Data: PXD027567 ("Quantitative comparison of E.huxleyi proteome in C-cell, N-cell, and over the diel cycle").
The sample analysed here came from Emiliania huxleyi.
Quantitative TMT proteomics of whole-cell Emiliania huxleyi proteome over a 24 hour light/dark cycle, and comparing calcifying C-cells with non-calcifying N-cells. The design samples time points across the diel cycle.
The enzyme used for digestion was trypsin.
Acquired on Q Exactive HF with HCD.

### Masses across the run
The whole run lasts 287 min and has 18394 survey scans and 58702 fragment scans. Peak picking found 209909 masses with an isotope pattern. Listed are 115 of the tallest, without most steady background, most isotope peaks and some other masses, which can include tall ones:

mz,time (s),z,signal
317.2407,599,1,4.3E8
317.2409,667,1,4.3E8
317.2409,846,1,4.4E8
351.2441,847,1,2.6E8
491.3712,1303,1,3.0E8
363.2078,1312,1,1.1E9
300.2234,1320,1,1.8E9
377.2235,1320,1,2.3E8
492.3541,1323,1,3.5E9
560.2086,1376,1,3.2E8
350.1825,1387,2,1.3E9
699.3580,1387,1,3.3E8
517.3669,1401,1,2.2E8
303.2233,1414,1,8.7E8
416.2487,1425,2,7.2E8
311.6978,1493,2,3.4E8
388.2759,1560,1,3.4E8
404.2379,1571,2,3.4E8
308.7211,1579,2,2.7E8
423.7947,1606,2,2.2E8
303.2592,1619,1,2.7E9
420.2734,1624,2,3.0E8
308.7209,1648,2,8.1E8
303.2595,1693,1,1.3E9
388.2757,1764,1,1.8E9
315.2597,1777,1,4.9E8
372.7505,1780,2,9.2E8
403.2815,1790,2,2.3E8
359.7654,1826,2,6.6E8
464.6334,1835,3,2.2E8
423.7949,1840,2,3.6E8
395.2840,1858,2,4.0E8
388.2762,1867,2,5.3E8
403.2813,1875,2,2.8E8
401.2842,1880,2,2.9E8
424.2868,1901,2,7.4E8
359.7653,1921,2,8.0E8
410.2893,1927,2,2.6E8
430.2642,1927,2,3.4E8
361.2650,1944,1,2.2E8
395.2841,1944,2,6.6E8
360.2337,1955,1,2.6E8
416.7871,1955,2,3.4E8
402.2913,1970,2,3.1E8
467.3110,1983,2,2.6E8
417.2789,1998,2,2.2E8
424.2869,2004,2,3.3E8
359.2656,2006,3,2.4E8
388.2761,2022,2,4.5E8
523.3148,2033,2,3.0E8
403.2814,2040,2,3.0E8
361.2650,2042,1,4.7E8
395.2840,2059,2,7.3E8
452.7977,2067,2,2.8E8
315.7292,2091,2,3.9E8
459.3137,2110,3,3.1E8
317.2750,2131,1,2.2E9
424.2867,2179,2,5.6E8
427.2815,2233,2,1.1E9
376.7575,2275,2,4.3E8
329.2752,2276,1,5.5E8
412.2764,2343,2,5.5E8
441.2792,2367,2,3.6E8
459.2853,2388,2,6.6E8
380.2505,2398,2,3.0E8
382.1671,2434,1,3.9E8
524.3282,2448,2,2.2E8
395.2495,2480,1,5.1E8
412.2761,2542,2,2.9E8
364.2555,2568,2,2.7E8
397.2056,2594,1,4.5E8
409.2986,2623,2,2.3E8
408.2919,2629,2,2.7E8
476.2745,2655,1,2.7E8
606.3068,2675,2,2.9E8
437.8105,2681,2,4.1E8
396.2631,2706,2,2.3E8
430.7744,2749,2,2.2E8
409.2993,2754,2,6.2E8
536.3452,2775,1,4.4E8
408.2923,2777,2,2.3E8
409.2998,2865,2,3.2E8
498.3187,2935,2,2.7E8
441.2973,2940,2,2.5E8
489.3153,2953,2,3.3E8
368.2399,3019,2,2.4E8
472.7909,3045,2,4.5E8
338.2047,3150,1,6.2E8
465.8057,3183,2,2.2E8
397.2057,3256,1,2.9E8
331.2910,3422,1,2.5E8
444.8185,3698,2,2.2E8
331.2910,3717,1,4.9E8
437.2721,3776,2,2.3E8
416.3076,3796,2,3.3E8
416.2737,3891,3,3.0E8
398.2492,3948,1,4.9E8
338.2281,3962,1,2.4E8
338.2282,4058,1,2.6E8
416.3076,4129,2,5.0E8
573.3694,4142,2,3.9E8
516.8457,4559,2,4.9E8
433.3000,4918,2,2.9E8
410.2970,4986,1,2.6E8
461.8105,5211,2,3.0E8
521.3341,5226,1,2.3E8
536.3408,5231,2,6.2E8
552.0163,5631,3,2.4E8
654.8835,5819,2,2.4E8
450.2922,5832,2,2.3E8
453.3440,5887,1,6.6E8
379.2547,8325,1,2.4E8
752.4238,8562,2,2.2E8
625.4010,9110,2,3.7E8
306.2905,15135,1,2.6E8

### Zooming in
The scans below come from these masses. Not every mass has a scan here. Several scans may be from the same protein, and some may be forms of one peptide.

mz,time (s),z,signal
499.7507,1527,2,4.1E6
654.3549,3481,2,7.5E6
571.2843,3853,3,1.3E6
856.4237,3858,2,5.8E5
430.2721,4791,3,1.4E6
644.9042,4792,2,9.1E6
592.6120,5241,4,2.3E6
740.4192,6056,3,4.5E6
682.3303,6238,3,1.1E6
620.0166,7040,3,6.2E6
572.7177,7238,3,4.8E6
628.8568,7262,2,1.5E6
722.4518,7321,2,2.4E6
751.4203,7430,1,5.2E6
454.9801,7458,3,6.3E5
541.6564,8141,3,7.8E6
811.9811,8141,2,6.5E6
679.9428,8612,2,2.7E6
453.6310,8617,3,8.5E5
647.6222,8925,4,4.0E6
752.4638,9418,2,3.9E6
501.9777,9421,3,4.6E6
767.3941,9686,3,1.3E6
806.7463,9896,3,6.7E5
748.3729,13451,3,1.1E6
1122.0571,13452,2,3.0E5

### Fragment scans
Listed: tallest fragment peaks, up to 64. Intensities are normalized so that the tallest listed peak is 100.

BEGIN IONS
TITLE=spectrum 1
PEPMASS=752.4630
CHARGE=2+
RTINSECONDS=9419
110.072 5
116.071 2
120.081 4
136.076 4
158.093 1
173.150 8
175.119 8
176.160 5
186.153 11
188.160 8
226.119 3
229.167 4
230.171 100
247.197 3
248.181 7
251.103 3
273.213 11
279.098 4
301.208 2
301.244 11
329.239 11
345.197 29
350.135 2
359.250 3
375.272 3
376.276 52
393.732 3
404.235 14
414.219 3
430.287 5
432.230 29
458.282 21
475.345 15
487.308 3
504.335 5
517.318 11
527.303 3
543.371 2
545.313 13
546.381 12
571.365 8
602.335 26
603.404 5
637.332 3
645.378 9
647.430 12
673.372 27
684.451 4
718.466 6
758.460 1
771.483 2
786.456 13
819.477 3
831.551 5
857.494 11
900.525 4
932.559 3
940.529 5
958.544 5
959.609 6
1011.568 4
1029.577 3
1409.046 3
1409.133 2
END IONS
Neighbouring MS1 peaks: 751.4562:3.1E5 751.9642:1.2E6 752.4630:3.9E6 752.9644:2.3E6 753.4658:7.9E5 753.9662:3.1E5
Interpreted peaks: 230.17 = tag ion, 345.20 = b1, 359.25 = y1-NH3, 376.28 = y1, 404.24 = a2, 414.22 = b2-H2O, 432.23 = b2, 475.35 = y2, 517.32 = a3, 527.30 = b3-H2O, 545.31 = b3, 546.38 = y3, 571.37 = y10-H2O^2+, 602.34 = b4, 645.38 = a5, 647.43 = y4, 673.37 = b5, 718.47 = y5, 758.46 = a6, 786.46 = b6, 831.55 = y6, 857.49 = b7, 940.53 = b8-H2O, 958.54 = b8, 959.61 = y8, 1011.57 = b9-H2O, 1029.58 = b9
Top hit: [TMT6plex]-DSLGALATAVK[TMT6plex] (confidence 0.99)
Protein: ABC transporter domain-containing protein (EMIHUDRAFT_437166, R1DEZ0)

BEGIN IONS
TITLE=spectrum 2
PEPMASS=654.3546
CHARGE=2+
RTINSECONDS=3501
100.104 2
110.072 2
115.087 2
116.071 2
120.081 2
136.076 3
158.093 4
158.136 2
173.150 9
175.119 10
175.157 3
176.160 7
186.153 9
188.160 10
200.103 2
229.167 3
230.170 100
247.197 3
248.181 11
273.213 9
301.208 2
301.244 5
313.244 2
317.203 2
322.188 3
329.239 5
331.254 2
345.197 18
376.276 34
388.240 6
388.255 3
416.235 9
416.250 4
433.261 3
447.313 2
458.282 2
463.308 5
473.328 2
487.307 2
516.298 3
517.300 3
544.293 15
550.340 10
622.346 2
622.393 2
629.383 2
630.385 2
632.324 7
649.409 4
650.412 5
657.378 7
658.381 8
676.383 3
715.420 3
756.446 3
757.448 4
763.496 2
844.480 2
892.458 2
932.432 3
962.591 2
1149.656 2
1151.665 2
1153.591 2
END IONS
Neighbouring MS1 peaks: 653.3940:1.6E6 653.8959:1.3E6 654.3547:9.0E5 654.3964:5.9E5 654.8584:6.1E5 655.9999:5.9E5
Interpreted peaks: 230.17 = tag ion, 376.28 = y1, 388.26 = a1, 416.25 = b1, 517.30 = b2, 632.32 = b3, 676.38 = y4, 892.46 = y6, 932.43 = b6
Top hit: [TMT6plex]-WTDNADK[TMT6plex] (confidence 0.75)
Protein: ABC transporter domain-containing protein (EMIHUDRAFT_437166, R1DEZ0), if the peptide is right

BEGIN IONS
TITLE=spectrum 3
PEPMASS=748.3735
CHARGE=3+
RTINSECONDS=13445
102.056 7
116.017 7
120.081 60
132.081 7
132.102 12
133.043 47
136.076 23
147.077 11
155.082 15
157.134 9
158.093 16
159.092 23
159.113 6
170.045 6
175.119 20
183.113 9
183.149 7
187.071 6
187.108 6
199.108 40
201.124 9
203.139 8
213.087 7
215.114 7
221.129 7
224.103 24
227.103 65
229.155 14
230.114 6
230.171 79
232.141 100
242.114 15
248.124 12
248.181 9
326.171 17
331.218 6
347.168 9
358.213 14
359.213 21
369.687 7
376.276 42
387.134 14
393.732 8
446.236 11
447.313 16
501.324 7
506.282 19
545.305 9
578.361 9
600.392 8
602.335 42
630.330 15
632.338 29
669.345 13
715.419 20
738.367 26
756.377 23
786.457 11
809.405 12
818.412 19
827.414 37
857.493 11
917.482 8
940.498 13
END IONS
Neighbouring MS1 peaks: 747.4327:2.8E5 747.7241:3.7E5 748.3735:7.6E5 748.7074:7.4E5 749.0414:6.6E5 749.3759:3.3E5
Interpreted peaks: 102.06 = imm. E, 120.08 = imm. F, 133.04 = imm. C(cam), 136.08 = imm. Y, 158.09 = y1-NH3, 159.09 = imm. W, 159.11 = internal SV-CO, 175.12 = y1, 187.11 = internal SV, 199.11 = internal PE-CO, 215.11 = y2-NH3, 227.10 = internal PE, 230.17 = tag ion, 232.14 = y2, 326.17 = internal PEV, 331.22 = a1, 347.17 = y3, 359.21 = b1, 387.13 = internal C[Carbamidomethyl]PE, 446.24 = y4, 506.28 = b2, 545.31 = y5, 632.34 = y6, 669.35 = b3, 738.37 = b4-H2O, 756.38 = b4, 809.41 = b5-H2O, 818.41 = y7, 827.41 = b5, 917.48 = y8, 940.50 = b6
Top hit: [TMT6plex]-EFYSALC[Carbamidomethyl]PEVWSVVDGR (confidence 0.99)
Protein: ABC transporter domain-containing protein (EMIHUDRAFT_437166, R1DEZ0)

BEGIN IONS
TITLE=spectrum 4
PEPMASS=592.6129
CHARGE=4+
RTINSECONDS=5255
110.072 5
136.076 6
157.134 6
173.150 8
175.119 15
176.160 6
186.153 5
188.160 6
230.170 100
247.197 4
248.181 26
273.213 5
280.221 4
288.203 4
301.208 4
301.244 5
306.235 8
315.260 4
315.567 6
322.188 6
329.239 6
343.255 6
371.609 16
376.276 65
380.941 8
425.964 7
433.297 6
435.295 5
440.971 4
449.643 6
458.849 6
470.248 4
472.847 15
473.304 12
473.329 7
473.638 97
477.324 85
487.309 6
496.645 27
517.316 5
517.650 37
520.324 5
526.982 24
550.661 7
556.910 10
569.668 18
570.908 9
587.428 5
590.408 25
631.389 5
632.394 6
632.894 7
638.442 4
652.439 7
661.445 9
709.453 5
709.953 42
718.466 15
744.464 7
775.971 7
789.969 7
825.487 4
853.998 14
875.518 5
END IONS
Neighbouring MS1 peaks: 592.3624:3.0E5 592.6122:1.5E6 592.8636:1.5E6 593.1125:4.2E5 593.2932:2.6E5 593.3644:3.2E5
Interpreted peaks: 136.08 = imm. Y, 230.17 = tag ion, 315.57 = b2^3+, 376.28 = y1, 380.94 = b4^3+, 435.30 = b5^3+, 472.85 = b2^2+, 473.64 = b6^3+, 477.32 = y2, 526.98 = b7^3+, 550.66 = b8^3+, 569.67 = b9^3+, 570.91 = b4^2+, 587.43 = b1, 590.41 = y3, 652.44 = b5^2+, 661.45 = y4, 709.95 = b6^2+, 718.47 = y5, 789.97 = b7^2+, 825.49 = b8^2+, 854.00 = b9^2+
Top hit: [TMT6plex]-K[TMT6plex]K[TMT6plex]PVYDC[Carbamidomethyl]AGALTK[TMT6plex] (confidence 0.99)
Protein: ABC transporter domain-containing protein (EMIHUDRAFT_437166, R1DEZ0)

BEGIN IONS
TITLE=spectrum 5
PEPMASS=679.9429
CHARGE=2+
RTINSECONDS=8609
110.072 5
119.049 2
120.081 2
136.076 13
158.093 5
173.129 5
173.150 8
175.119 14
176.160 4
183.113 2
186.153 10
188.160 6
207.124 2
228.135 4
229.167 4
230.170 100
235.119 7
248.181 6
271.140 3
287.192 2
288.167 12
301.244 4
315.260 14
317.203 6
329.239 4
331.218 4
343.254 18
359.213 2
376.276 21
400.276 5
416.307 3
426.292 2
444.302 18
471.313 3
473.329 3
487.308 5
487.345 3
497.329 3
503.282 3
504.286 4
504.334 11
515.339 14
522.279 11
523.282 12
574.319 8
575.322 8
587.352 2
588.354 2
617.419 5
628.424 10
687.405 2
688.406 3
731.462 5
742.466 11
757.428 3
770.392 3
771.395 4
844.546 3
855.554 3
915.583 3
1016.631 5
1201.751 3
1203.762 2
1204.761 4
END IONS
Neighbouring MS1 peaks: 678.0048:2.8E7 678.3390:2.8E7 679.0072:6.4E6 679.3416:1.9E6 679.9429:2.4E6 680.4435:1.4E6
Interpreted peaks: 230.17 = tag ion, 315.26 = a1, 343.25 = b1, 376.28 = y1, 416.31 = a2, 426.29 = b2-H2O, 444.30 = b2, 487.31 = y2-NH3, 487.35 = a3, 497.33 = b3-H2O, 504.33 = y2, 515.34 = b3, 617.42 = y3, 628.42 = b4, 731.46 = y4, 742.47 = b5, 844.55 = y5, 855.55 = b6, 915.58 = y6, 1016.63 = y7
Top hit: [TMT6plex]-LTALNIQK[TMT6plex] (confidence 0.99)
Protein: ABC transporter domain-containing protein (EMIHUDRAFT_437166, R1DEZ0)

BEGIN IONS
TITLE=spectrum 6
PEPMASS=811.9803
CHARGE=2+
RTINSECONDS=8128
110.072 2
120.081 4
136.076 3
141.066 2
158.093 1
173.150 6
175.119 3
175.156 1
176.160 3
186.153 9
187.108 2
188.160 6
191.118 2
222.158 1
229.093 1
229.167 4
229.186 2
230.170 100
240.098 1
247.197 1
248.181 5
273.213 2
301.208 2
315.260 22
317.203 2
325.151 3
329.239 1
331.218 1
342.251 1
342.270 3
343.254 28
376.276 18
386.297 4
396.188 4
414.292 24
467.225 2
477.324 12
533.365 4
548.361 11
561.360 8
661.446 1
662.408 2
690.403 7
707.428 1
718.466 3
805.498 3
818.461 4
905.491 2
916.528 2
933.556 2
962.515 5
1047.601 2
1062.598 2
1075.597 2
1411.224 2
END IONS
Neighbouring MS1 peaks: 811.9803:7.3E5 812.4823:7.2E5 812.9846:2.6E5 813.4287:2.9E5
Interpreted peaks: 120.08 = imm. F, 230.17 = tag ion, 315.26 = a1, 343.25 = b1, 376.28 = y1, 386.30 = a2, 414.29 = b2, 477.32 = y2, 533.37 = a3, 548.36 = y3, 561.36 = b3, 661.45 = y4, 662.41 = a4, 690.40 = b4, 718.47 = y5, 805.50 = y6, 818.46 = b5, 905.49 = b6, 916.53 = y7-NH3, 933.56 = y7, 962.52 = b7, 1047.60 = a8, 1062.60 = y8, 1075.60 = b8
Top hit: [TMT6plex]-IAFEQSGIATK[TMT6plex] (confidence 0.99)
Protein: ABC transporter domain-containing protein (EMIHUDRAFT_437166, R1DEZ0)

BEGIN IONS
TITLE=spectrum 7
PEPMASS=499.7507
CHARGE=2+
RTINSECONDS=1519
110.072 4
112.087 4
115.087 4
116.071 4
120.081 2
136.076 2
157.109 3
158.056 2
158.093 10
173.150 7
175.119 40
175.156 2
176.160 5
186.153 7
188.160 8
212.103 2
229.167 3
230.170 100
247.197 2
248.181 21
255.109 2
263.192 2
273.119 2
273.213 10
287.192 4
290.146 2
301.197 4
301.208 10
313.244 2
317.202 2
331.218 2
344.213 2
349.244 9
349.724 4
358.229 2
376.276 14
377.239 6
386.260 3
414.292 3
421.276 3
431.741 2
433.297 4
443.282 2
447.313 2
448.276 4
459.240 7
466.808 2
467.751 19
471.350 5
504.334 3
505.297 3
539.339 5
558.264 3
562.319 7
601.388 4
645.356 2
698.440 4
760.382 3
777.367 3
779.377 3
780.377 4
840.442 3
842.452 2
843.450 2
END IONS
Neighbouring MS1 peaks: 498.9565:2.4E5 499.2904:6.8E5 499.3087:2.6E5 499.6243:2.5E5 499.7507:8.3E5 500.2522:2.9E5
Interpreted peaks: 112.09 = imm. R-NH3, 120.08 = imm. F, 157.11 = y1-H2O, 158.09 = y1-NH3, 175.12 = y1, 230.17 = tag ion, 273.12 = y2-NH3, 290.15 = y2, 349.24 = a1, 377.24 = b1, 448.28 = b2, 467.75 = prec-CH4SO^2+, 505.30 = b3, 558.26 = y6-CH4SO, 562.32 = b4, 645.36 = b5-CH4SO, 760.38 = b6-CH4SO
Top hit: [TMT6plex]-FAGGM[Oxidation]DR (confidence 0.85)
Protein: ABC transporter domain-containing protein (EMIHUDRAFT_437166, R1DEZ0)

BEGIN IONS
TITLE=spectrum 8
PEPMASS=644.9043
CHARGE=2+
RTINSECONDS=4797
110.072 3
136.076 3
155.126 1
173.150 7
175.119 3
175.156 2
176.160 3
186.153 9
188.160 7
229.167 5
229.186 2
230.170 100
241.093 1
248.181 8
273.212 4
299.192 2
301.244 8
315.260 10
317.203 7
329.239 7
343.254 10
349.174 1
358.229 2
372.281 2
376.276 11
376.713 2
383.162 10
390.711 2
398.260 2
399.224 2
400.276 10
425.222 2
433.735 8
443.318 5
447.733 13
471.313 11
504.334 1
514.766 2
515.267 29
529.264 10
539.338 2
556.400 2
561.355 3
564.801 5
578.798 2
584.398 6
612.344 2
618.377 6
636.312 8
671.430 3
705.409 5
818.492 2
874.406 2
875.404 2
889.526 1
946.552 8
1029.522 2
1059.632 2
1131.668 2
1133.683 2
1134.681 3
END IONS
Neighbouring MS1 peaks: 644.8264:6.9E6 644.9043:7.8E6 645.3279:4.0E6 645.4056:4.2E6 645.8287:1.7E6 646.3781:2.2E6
Interpreted peaks: 230.17 = tag ion, 315.26 = a1, 343.25 = b1, 372.28 = a2, 376.28 = y1, 400.28 = b2, 443.32 = a3, 471.31 = b3, 504.33 = y2, 556.40 = a4, 561.36 = y3, 584.40 = b4, 618.38 = y4, 671.43 = b5, 705.41 = y5, 818.49 = y6, 889.53 = y7, 946.55 = y8
Top hit: [TMT6plex]-IGALSGGQK[TMT6plex] (confidence 0.99)
Protein: ABC transporter domain-containing protein (EMIHUDRAFT_437166, R1DEZ0)

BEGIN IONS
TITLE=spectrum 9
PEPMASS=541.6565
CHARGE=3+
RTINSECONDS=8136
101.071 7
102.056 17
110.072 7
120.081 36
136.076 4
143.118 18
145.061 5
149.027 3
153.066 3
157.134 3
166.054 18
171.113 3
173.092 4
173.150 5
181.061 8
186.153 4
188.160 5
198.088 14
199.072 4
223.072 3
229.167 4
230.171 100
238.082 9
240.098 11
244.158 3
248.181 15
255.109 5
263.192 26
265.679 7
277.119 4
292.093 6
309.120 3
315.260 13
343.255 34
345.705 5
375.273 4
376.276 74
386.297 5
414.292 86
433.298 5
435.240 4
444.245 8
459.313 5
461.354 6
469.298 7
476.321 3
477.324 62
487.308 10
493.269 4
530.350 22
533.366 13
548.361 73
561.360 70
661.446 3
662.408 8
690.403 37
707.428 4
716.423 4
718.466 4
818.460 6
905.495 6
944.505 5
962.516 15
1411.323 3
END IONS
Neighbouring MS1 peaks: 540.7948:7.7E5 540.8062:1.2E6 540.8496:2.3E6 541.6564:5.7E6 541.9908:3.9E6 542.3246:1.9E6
Same neutral mass as scan 6, in a different charge state and at about the same time. Recurring here: that scan's b5, b6, b7, y1, y2, y3, y4 and y5.
Interpreted peaks: 101.07 = imm. Q, 102.06 = imm. E, 120.08 = imm. F, 143.12 = internal GI-CO, 145.06 = internal SG, 171.11 = internal GI, 173.09 = internal AT, 230.17 = tag ion, 265.68 = y3-H2O^2+, 277.12 = internal FE, 315.26 = a1, 343.26 = b1, 376.28 = y1, 386.30 = a2, 414.29 = b2, 459.31 = y2-H2O, 477.32 = y2, 530.35 = y3-H2O, 533.37 = a3, 548.36 = y3, 561.36 = b3, 661.45 = y4, 662.41 = a4, 690.40 = b4, 718.47 = y5, 818.46 = b5, 905.50 = b6, 944.51 = b7-H2O, 962.52 = b7
Top hit: [TMT6plex]-IAFEQSGIATK[TMT6plex] (confidence 0.99)
Protein: ABC transporter domain-containing protein (EMIHUDRAFT_437166, R1DEZ0)

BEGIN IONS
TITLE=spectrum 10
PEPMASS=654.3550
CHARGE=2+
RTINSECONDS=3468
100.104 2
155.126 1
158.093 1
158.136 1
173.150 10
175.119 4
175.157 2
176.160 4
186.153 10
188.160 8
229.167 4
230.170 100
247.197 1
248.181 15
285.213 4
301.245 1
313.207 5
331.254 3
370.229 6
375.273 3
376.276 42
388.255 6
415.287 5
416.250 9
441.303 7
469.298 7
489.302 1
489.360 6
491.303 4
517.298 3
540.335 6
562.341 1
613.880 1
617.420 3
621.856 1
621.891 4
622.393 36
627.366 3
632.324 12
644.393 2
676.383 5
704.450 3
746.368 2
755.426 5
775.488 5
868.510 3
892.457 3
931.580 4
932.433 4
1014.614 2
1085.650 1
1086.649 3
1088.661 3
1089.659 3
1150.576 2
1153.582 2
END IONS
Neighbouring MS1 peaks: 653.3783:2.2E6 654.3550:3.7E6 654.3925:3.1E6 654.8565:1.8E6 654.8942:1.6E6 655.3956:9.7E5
Interpreted peaks: 230.17 = tag ion, 376.28 = y1, 388.26 = a1, 416.25 = b1, 489.30 = a2, 491.30 = y2, 517.30 = b2, 562.34 = y3, 632.32 = b3, 676.38 = y4, 746.37 = b4, 892.46 = y6, 932.43 = b6
Top hit: [TMT6plex]-WTDNADK[TMT6plex] (confidence 0.99)
Protein: ABC transporter domain-containing protein (EMIHUDRAFT_437166, R1DEZ0)
Further peaks fit a co-eluting peptide: [TMT6plex]-M[Oxidation]GVASQLK[TMT6plex], charge 2, m/z 654.39; its peaks: 489.36 = y2, 617.42 = y3, 704.45 = y4, 775.49 = y5, 931.58 = y7

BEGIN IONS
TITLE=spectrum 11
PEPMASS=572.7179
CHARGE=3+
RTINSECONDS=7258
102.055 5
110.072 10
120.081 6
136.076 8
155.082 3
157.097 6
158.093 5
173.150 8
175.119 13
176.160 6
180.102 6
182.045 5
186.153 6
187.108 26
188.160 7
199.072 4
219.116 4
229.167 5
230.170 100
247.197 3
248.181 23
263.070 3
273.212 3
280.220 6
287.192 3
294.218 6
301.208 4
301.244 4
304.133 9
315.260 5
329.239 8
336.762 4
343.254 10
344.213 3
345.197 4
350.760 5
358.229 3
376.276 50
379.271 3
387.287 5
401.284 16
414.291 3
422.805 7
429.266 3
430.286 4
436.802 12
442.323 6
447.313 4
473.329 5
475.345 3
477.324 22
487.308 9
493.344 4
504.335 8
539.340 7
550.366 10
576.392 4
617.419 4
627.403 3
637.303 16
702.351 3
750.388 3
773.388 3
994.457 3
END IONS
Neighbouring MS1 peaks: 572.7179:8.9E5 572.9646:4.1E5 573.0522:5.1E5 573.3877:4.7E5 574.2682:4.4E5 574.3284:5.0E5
Compared with scan 5, this peptide measures about 357.26 Da heavier. Shared peaks include scan 5's y1, y2 and y3.
Interpreted peaks: 230.17 = tag ion, 294.22 = b1^2+, 350.76 = b2^2+, 376.28 = y1, 401.28 = b3^2+, 436.80 = b4^2+, 487.31 = y2-NH3, 493.34 = b5^2+, 504.34 = y2, 550.37 = b6^2+, 617.42 = y3
Top hit: [TMT6plex]-K[TMT6plex]LTALNIQK[TMT6plex] (confidence 0.99)
Protein: ABC transporter domain-containing protein (EMIHUDRAFT_437166, R1DEZ0)

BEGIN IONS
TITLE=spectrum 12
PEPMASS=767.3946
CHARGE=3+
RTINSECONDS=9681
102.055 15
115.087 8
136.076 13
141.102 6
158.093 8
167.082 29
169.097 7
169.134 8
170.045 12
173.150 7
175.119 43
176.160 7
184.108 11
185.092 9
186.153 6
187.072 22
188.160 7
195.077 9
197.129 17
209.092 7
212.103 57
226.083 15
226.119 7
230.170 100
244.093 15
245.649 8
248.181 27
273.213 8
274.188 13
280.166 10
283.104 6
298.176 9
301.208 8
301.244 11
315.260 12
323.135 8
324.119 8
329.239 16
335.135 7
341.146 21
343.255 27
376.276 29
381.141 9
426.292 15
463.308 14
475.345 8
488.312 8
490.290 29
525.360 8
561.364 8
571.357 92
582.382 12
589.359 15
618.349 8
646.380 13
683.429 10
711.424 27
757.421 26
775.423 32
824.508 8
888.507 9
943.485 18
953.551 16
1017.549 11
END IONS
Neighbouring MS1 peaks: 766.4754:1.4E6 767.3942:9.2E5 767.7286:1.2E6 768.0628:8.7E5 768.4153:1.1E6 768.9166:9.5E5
Interpreted peaks: 102.06 = imm. E, 158.09 = y1-NH3, 175.12 = y1, 226.08 = internal GEG-H2O, 230.17 = tag ion, 244.09 = internal GEG, 274.19 = y2, 280.17 = internal PSI-H2O, 298.18 = internal PSI, 315.26 = a1, 323.14 = internal EPN-H2O, 341.15 = internal EPN, 343.26 = b1, 426.29 = b2-CH4SO, 490.29 = b2, 525.36 = b3-CH4SO, 561.36 = a3, 571.36 = y5, 582.38 = b4-CH4SO, 589.36 = b3, 646.38 = b4, 711.42 = b5-CH4SO, 757.42 = y7, 775.42 = b5, 824.51 = b6-CH4SO, 888.51 = b6, 943.49 = y9, 953.55 = b7-CH4SO, 1017.55 = b7
Top hit: [TMT6plex]-LM[Oxidation]VGEIEPNEGEGEPSIVR (confidence 0.99)
Protein: ABC transporter domain-containing protein (EMIHUDRAFT_437166, R1DEZ0)

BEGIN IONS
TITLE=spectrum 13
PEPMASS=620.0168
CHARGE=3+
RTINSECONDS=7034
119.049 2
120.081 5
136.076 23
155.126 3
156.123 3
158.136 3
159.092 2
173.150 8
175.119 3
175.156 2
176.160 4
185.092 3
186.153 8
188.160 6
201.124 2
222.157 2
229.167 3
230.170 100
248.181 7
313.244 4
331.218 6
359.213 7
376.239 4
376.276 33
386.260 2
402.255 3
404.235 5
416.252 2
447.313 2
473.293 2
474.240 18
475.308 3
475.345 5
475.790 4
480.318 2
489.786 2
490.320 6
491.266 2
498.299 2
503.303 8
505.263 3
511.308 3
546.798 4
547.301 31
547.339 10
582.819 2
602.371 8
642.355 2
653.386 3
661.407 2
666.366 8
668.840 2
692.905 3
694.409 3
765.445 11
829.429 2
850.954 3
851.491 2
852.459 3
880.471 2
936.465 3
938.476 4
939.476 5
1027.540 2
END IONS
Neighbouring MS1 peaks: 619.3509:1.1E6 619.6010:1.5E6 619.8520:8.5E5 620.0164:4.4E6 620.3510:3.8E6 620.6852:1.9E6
Interpreted peaks: 120.08 = imm. F, 230.17 = tag ion, 331.22 = a1, 359.21 = b1, 376.28 = y1, 416.25 = b3^2+, 473.29 = y2-NH3, 474.24 = b2, 489.79 = b4^2+, 490.32 = y2, 547.30 = b5^2+, 547.34 = y3, 582.82 = b6^2+, 692.91 = y8^2+, 694.41 = y4, 765.45 = y5, 880.47 = y6, 1027.54 = y7
Top hit: [TMT6plex]-EDK[TMT6plex]FDAFGNK[TMT6plex] (confidence 0.99)
Protein: ABC transporter domain-containing protein (EMIHUDRAFT_437166, R1DEZ0)

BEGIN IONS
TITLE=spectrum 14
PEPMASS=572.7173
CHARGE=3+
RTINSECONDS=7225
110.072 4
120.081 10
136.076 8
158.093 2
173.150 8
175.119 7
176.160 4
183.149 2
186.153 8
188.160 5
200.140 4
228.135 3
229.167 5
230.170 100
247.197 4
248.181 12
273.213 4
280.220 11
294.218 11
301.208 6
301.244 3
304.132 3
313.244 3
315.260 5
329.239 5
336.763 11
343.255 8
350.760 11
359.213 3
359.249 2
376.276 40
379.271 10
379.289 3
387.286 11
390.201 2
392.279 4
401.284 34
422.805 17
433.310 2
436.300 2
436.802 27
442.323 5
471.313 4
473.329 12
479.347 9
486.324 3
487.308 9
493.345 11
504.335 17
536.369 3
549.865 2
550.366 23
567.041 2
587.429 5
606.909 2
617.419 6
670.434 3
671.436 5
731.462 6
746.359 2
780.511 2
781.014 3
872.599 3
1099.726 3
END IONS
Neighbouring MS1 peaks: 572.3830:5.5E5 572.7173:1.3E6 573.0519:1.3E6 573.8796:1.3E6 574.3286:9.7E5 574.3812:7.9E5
The same precursor as scan 11. The peaks in common include scan 11's b2^2+, b3^2+, b4^2+, b5^2+, b6^2+, y1, y2 and y3.
Interpreted peaks: 230.17 = tag ion, 294.22 = b1^2+, 350.76 = b2^2+, 359.25 = y1-NH3, 376.28 = y1, 392.28 = b3-H2O^2+, 401.28 = b3^2+, 436.80 = b4^2+, 486.32 = y2-H2O, 487.31 = y2-NH3, 493.35 = b5^2+, 504.34 = y2, 550.37 = b6^2+, 567.04 = prec-NH3^3+, 587.43 = b1, 606.91 = b7^2+, 617.42 = y3, 731.46 = y4, 872.60 = b4, 1099.73 = b6
Top hit: [TMT6plex]-K[TMT6plex]LTALNIQK[TMT6plex] (confidence 0.99)
Protein: ABC transporter domain-containing protein (EMIHUDRAFT_437166, R1DEZ0)

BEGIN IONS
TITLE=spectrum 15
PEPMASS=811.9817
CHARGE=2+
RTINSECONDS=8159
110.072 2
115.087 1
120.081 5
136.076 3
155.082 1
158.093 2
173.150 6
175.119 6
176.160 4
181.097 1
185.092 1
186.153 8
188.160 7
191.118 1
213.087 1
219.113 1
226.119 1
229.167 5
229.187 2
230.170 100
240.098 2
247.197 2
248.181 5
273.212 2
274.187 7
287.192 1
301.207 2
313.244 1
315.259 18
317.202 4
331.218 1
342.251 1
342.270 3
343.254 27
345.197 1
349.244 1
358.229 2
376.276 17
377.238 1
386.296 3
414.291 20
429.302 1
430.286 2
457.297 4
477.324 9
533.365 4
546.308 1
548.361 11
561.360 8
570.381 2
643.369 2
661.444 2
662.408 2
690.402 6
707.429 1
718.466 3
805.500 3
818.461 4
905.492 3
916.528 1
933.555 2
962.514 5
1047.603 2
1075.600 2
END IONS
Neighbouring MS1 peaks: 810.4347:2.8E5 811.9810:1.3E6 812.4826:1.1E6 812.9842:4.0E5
The same neutral mass as scan 9, at another charge and at about the same time. Recurring here: that scan's b5, b6, b7, y1, y2, y3, y4 and y5.
Interpreted peaks: 120.08 = imm. F, 191.12 = internal AF-CO, 219.11 = internal AF, 230.17 = tag ion, 315.26 = a1, 343.25 = b1, 376.28 = y1, 386.30 = a2, 414.29 = b2, 477.32 = y2, 533.37 = a3, 548.36 = y3, 561.36 = b3, 661.44 = y4, 662.41 = a4, 690.40 = b4, 718.47 = y5, 805.50 = y6, 818.46 = b5, 905.49 = b6, 916.53 = y7-NH3, 933.56 = y7, 962.51 = b7, 1047.60 = a8, 1075.60 = b8
Top hit: [TMT6plex]-IAFEQSGIATK[TMT6plex] (confidence 0.99)
Protein: ABC transporter domain-containing protein (EMIHUDRAFT_437166, R1DEZ0)

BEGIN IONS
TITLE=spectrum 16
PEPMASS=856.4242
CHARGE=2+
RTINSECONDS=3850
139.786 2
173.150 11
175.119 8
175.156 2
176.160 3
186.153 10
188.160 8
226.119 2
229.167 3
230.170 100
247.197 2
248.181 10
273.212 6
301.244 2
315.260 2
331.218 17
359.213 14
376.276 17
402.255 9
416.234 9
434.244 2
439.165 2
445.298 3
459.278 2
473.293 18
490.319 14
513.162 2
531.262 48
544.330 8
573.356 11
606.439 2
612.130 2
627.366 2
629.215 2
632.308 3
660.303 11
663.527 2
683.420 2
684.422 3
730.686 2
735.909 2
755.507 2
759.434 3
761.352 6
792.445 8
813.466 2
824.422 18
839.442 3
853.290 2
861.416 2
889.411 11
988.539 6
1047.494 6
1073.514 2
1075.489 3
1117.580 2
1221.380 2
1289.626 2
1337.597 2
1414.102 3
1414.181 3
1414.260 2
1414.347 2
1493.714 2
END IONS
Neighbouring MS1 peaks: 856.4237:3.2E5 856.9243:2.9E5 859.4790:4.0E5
Interpreted peaks: 230.17 = tag ion, 331.22 = a1, 359.21 = b1, 376.28 = y1, 416.23 = b2, 473.29 = y2-NH3, 490.32 = y2, 531.26 = b3, 573.36 = y3-CH4SO, 632.31 = a4, 660.30 = b4, 759.43 = y4-CH4SO, 761.35 = b5, 824.42 = prec-CH4SO^2+, 861.42 = a6, 889.41 = b6, 988.54 = y6-CH4SO, 1047.49 = a7, 1075.49 = b7, 1117.58 = y7-CH4SO, 1289.63 = y9-CH4SO
Top hit: [TMT6plex]-EGDETQWM[Oxidation]NK[TMT6plex] (confidence 0.99)
Protein: ABC transporter domain-containing protein (EMIHUDRAFT_437166, R1DEZ0)

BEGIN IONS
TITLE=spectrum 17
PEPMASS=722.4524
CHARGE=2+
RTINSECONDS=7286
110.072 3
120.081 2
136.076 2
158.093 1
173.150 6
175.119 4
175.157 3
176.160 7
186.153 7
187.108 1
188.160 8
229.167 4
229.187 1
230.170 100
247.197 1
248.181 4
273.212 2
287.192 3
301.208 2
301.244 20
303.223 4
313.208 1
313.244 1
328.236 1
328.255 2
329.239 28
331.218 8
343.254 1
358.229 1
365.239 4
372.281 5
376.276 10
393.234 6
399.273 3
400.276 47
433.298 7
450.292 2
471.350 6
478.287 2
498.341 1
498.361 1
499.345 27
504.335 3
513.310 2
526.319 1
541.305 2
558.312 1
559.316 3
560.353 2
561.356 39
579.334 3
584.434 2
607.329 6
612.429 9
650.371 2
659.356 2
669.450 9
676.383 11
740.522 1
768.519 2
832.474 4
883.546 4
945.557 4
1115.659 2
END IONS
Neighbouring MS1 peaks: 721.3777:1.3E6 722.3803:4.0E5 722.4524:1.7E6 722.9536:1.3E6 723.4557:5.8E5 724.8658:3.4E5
Interpreted peaks: 230.17 = tag ion, 301.24 = a1, 329.24 = b1, 372.28 = a2, 376.28 = y1, 400.28 = b2, 433.30 = y2, 471.35 = a3, 499.35 = b3, 504.34 = y3, 561.36 = y4, 584.43 = a4, 612.43 = b4, 659.36 = y5-NH3, 669.45 = b5, 676.38 = y5, 740.52 = a6, 768.52 = b6, 832.47 = y7, 883.55 = b7, 945.56 = y8, 1115.66 = y10
Top hit: [TMT6plex]-VAVIGVN[Deamidated]GAGK[TMT6plex] (confidence 0.99)
Protein: ABC transporter domain-containing protein (EMIHUDRAFT_437166, R1DEZ0)

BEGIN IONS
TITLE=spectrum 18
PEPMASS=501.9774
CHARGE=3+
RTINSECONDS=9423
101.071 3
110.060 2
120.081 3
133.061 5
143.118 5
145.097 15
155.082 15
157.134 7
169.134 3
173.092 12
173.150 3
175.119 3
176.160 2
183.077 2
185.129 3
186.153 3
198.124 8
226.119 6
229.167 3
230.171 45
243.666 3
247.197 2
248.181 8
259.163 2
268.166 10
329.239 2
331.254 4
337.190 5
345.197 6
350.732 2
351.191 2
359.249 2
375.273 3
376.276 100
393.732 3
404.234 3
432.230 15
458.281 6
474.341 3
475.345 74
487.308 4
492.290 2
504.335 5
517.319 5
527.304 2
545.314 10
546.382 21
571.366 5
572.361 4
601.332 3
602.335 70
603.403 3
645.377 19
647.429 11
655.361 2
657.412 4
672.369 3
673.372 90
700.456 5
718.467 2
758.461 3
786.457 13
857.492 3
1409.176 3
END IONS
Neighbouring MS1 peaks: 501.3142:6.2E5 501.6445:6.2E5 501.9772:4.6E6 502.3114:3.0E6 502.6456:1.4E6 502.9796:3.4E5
The same neutral mass as scan 1, in a different charge state and at about the same time. Recurring here: that scan's b5, b6, b7, y1, y2, y3, y4 and y5.
Interpreted peaks: 145.10 = internal AT-CO, 155.08 = internal AT-H2O, 157.13 = internal AL-CO, 173.09 = internal AT, 185.13 = internal AL, 230.17 = tag ion, 345.20 = b1, 350.73 = y5-H2O^2+, 359.25 = y1-NH3, 376.28 = y1, 404.23 = a2, 432.23 = b2, 475.35 = y2, 517.32 = a3, 527.30 = b3-H2O, 545.31 = b3, 546.38 = y3, 571.37 = y10-H2O^2+, 602.34 = b4, 645.38 = a5, 647.43 = y4, 655.36 = b5-H2O, 673.37 = b5, 700.46 = y5-H2O, 718.47 = y5, 758.46 = a6, 786.46 = b6, 857.49 = b7
Top hit: [TMT6plex]-DSLGALATAVK[TMT6plex] (confidence 0.99)
Protein: ABC transporter domain-containing protein (EMIHUDRAFT_437166, R1DEZ0)

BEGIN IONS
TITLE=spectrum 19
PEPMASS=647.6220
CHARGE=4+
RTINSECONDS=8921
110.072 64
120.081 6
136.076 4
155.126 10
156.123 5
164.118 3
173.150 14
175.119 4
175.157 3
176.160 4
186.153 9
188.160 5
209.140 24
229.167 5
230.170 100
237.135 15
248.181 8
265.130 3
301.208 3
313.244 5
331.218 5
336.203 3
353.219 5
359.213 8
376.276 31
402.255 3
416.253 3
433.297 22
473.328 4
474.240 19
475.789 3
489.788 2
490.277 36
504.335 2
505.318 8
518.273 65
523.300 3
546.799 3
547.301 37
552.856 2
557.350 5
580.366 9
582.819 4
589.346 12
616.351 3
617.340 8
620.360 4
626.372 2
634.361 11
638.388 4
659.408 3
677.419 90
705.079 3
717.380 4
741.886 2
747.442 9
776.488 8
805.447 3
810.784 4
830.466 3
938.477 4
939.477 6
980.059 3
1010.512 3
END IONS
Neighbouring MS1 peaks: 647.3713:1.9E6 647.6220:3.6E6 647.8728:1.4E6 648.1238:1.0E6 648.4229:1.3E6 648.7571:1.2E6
Interpreted peaks: 120.08 = imm. F, 230.17 = tag ion, 331.22 = a1, 359.21 = b1, 376.28 = y1, 416.25 = b3^2+, 474.24 = b2, 489.79 = b4^2+, 505.32 = y2, 547.30 = b5^2+, 552.86 = y5^2+, 582.82 = b6^2+, 616.35 = y3-H2O, 617.34 = y3-NH3, 620.36 = internal DK[TMT6plex]F, 634.36 = y3, 638.39 = y7^2+, 705.08 = y12^3+, 741.89 = b9^2+, 747.44 = y4
Top hit: [TMT6plex]-EDK[TMT6plex]FDAFGNK[TMT6plex]IEEK[TMT6plex] via the M+1 peak (confidence 0.99)
Protein: ABC transporter domain-containing protein (EMIHUDRAFT_437166, R1DEZ0)

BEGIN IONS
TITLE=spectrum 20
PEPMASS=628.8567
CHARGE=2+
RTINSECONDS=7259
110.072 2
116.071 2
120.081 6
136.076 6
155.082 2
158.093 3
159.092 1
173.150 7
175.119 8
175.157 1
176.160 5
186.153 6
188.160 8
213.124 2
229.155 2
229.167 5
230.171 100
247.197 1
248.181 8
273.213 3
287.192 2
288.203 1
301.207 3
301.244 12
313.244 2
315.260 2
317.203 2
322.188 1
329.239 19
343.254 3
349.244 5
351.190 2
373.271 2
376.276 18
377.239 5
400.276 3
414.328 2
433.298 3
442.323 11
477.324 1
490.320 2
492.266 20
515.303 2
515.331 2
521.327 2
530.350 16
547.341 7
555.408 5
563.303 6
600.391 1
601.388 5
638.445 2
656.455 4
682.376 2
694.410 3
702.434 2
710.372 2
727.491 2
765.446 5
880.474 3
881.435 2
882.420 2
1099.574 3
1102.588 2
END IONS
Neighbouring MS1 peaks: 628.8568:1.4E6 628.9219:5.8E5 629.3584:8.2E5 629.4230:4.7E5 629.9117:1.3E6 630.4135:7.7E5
Against scan 13, the neutral mass is about 601.33 Da lighter. The peaks in common include that scan's y1, y2, y3, y4, y5 and y6.
Interpreted peaks: 120.08 = imm. F, 230.17 = tag ion, 349.24 = a1, 376.28 = y1, 377.24 = b1, 490.32 = y2, 492.27 = b2, 547.34 = y3, 563.30 = b3, 682.38 = a4, 694.41 = y4, 710.37 = b4, 765.45 = y5, 880.47 = y6, 881.44 = b6
Top hit: [TMT6plex]-FDAFGNK[TMT6plex] (confidence 0.99)
Protein: ABC transporter domain-containing protein (EMIHUDRAFT_437166, R1DEZ0)
Further peaks fit a co-eluting peptide: [TMT6plex]-VILTAPGK[TMT6plex], charge 2, m/z 628.92; its peaks: 433.30 = y2, 442.32 = b2, 530.35 = y3, 555.41 = b3, 601.39 = y4, 656.46 = b4, 702.43 = y5, 727.49 = b5

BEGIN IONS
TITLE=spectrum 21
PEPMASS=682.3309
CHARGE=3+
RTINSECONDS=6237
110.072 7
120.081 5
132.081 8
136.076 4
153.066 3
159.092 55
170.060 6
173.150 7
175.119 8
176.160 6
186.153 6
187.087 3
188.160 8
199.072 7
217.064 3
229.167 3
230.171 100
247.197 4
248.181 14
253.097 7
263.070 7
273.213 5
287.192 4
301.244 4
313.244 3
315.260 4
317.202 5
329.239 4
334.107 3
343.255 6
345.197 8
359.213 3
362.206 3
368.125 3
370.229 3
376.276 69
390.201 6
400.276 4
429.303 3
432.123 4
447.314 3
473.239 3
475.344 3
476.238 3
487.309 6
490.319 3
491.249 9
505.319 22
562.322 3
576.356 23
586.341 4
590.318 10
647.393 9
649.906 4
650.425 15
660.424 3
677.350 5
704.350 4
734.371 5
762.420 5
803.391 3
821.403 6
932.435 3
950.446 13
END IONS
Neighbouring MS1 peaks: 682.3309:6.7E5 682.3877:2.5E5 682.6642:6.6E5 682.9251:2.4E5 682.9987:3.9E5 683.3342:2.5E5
Interpreted peaks: 159.09 = imm. W, 230.17 = tag ion, 263.07 = internal M[Oxidation]D, 334.11 = internal M[Oxidation]DA, 362.21 = a1, 376.28 = y1, 390.20 = b1, 473.24 = b2-H2O, 487.31 = y2-H2O, 491.25 = b2, 505.32 = y2, 562.32 = a3, 576.36 = y3, 590.32 = b3, 647.39 = y4, 677.35 = b4, 734.37 = b5, 762.42 = y5, 803.39 = b6-H2O, 821.40 = b6, 932.44 = b7-H2O, 950.45 = b7
Top hit: [TMT6plex]-C[Carbamidomethyl]TVSGSEWM[Oxidation]DAAEK[TMT6plex] (confidence 0.99)
Protein: ABC transporter domain-containing protein (EMIHUDRAFT_437166, R1DEZ0)

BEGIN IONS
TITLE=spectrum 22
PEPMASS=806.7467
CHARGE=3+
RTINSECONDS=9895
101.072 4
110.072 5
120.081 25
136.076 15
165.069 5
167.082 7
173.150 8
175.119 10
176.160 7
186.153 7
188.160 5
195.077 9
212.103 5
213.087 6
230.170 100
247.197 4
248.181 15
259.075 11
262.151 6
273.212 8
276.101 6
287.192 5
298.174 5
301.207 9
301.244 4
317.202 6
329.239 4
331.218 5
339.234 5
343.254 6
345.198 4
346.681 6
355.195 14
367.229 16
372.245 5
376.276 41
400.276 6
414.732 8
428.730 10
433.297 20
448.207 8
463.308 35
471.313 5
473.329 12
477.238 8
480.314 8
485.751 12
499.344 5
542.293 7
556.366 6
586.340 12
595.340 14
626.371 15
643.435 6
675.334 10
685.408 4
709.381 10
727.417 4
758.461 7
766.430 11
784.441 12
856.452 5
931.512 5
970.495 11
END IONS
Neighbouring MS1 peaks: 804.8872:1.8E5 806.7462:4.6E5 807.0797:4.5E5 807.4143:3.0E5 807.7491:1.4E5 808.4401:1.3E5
Interpreted peaks: 101.07 = imm. Q, 110.07 = imm. H, 120.08 = imm. F, 136.08 = imm. Y, 230.17 = tag ion, 276.10 = internal M[Oxidation]Q, 298.17 = b3^2+, 339.23 = a1, 346.68 = b4-NH3^2+, 355.20 = b4^2+, 367.23 = b1, 376.28 = y1, 428.73 = b5^2+, 463.31 = y2, 477.24 = b6-NH3^2+, 480.31 = b2, 485.75 = b6^2+, 542.29 = b7^2+, 595.34 = b3, 626.37 = y3, 709.38 = b4, 727.42 = y4, 766.43 = y5-H2O, 784.44 = y5, 856.45 = b5, 931.51 = y6, 970.50 = b6
Top hit: [TMT6plex]-HLDNFNLEM[Oxidation]QFGTYSK[TMT6plex] (confidence 0.99)
Protein: ABC transporter domain-containing protein (EMIHUDRAFT_437166, R1DEZ0)

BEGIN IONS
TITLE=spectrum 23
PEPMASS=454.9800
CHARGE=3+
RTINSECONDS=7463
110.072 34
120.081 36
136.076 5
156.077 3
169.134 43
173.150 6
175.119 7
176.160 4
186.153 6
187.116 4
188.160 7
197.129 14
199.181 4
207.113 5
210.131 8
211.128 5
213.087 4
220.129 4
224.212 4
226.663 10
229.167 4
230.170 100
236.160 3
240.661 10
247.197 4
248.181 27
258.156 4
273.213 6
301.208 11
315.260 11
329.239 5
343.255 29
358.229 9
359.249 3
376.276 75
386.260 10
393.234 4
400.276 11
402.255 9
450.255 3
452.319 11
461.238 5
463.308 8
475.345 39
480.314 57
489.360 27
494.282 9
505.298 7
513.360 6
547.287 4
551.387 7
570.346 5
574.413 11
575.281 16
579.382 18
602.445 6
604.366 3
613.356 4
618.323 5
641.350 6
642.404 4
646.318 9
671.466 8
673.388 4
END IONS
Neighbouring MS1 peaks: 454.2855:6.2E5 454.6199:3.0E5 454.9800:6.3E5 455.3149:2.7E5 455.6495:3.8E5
Interpreted peaks: 110.07 = imm. H, 230.17 = tag ion, 240.66 = b2^2+, 315.26 = a1, 343.26 = b1, 359.25 = y1-NH3, 376.28 = y1, 386.26 = b5-H2O^2+, 452.32 = a2, 475.35 = y2, 480.31 = b2, 551.39 = a3, 574.41 = y3, 579.38 = b3, 671.47 = y4
Top hit: [TMT6plex]-LHVIPVVK[TMT6plex] (confidence 0.99)
Protein: Sulfatase N-terminal domain-containing protein (EMIHUDRAFT_463079, R1ENX9)

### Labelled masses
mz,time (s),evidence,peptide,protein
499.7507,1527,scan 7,[TMT6plex]-FAGGM[Oxidation]DR,ABC transporter domain-containing protein (R1DEZ0)
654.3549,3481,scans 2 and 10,[TMT6plex]-WTDNADK[TMT6plex],ABC transporter domain-containing protein (R1DEZ0)
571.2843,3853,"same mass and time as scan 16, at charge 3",[TMT6plex]-EGDETQWM[Oxidation]NK[TMT6plex],ABC transporter domain-containing protein (R1DEZ0)
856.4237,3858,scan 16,[TMT6plex]-EGDETQWM[Oxidation]NK[TMT6plex],ABC transporter domain-containing protein (R1DEZ0)
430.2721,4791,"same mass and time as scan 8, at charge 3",[TMT6plex]-IGALSGGQK[TMT6plex],ABC transporter domain-containing protein (R1DEZ0)
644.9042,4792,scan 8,[TMT6plex]-IGALSGGQK[TMT6plex],ABC transporter domain-containing protein (R1DEZ0)
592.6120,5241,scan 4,[TMT6plex]-K[TMT6plex]K[TMT6plex]PVYDC[Carbamidomethyl]AGALTK[TMT6plex],ABC transporter domain-containing protein (R1DEZ0)
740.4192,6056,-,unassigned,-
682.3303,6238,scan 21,[TMT6plex]-C[Carbamidomethyl]TVSGSEWM[Oxidation]DAAEK[TMT6plex],ABC transporter domain-containing protein (R1DEZ0)
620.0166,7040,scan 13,[TMT6plex]-EDK[TMT6plex]FDAFGNK[TMT6plex],ABC transporter domain-containing protein (R1DEZ0)
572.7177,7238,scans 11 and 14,[TMT6plex]-K[TMT6plex]LTALNIQK[TMT6plex],ABC transporter domain-containing protein (R1DEZ0)
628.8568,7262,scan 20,[TMT6plex]-FDAFGNK[TMT6plex],ABC transporter domain-containing protein (R1DEZ0)
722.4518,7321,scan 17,[TMT6plex]-VAVIGVN[Deamidated]GAGK[TMT6plex],ABC transporter domain-containing protein (R1DEZ0)
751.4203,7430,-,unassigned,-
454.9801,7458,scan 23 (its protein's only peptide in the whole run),[TMT6plex]-LHVIPVVK[TMT6plex],Sulfatase N-terminal domain-containing protein (R1ENX9) (rests on one peptide)
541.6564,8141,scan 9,[TMT6plex]-IAFEQSGIATK[TMT6plex],ABC transporter domain-containing protein (R1DEZ0)
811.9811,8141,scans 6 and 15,[TMT6plex]-IAFEQSGIATK[TMT6plex],ABC transporter domain-containing protein (R1DEZ0)
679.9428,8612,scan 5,[TMT6plex]-LTALNIQK[TMT6plex],ABC transporter domain-containing protein (R1DEZ0)
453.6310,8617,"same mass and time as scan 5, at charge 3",[TMT6plex]-LTALNIQK[TMT6plex],ABC transporter domain-containing protein (R1DEZ0)
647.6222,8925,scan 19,[TMT6plex]-EDK[TMT6plex]FDAFGNK[TMT6plex]IEEK[TMT6plex] via the M+1 peak,ABC transporter domain-containing protein (R1DEZ0)
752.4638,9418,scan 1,[TMT6plex]-DSLGALATAVK[TMT6plex],ABC transporter domain-containing protein (R1DEZ0)
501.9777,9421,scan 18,[TMT6plex]-DSLGALATAVK[TMT6plex],ABC transporter domain-containing protein (R1DEZ0)
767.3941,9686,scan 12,[TMT6plex]-LM[Oxidation]VGEIEPNEGEGEPSIVR,ABC transporter domain-containing protein (R1DEZ0)
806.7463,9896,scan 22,[TMT6plex]-HLDNFNLEM[Oxidation]QFGTYSK[TMT6plex],ABC transporter domain-containing protein (R1DEZ0)
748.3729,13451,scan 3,[TMT6plex]-EFYSALC[Carbamidomethyl]PEVWSVVDGR,ABC transporter domain-containing protein (R1DEZ0)
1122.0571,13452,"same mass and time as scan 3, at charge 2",[TMT6plex]-EFYSALC[Carbamidomethyl]PEVWSVVDGR,ABC transporter domain-containing protein (R1DEZ0)

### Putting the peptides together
- Scans 1, 3, 4, 5, 6, 7, 8, 9, 10, 11, 12, 13, 14, 15, 16, 17, 18, 19, 20, 21 and 22: 17 peptides of ABC transporter domain-containing protein (EMIHUDRAFT_437166, R1DEZ0). These scans cover residues 674-684, 690-708, 741-747, 796-805, 813-832, 841-885, 913-923, 937-967 and 985-998 of its 1041 residues. Scan 2 may belong here too.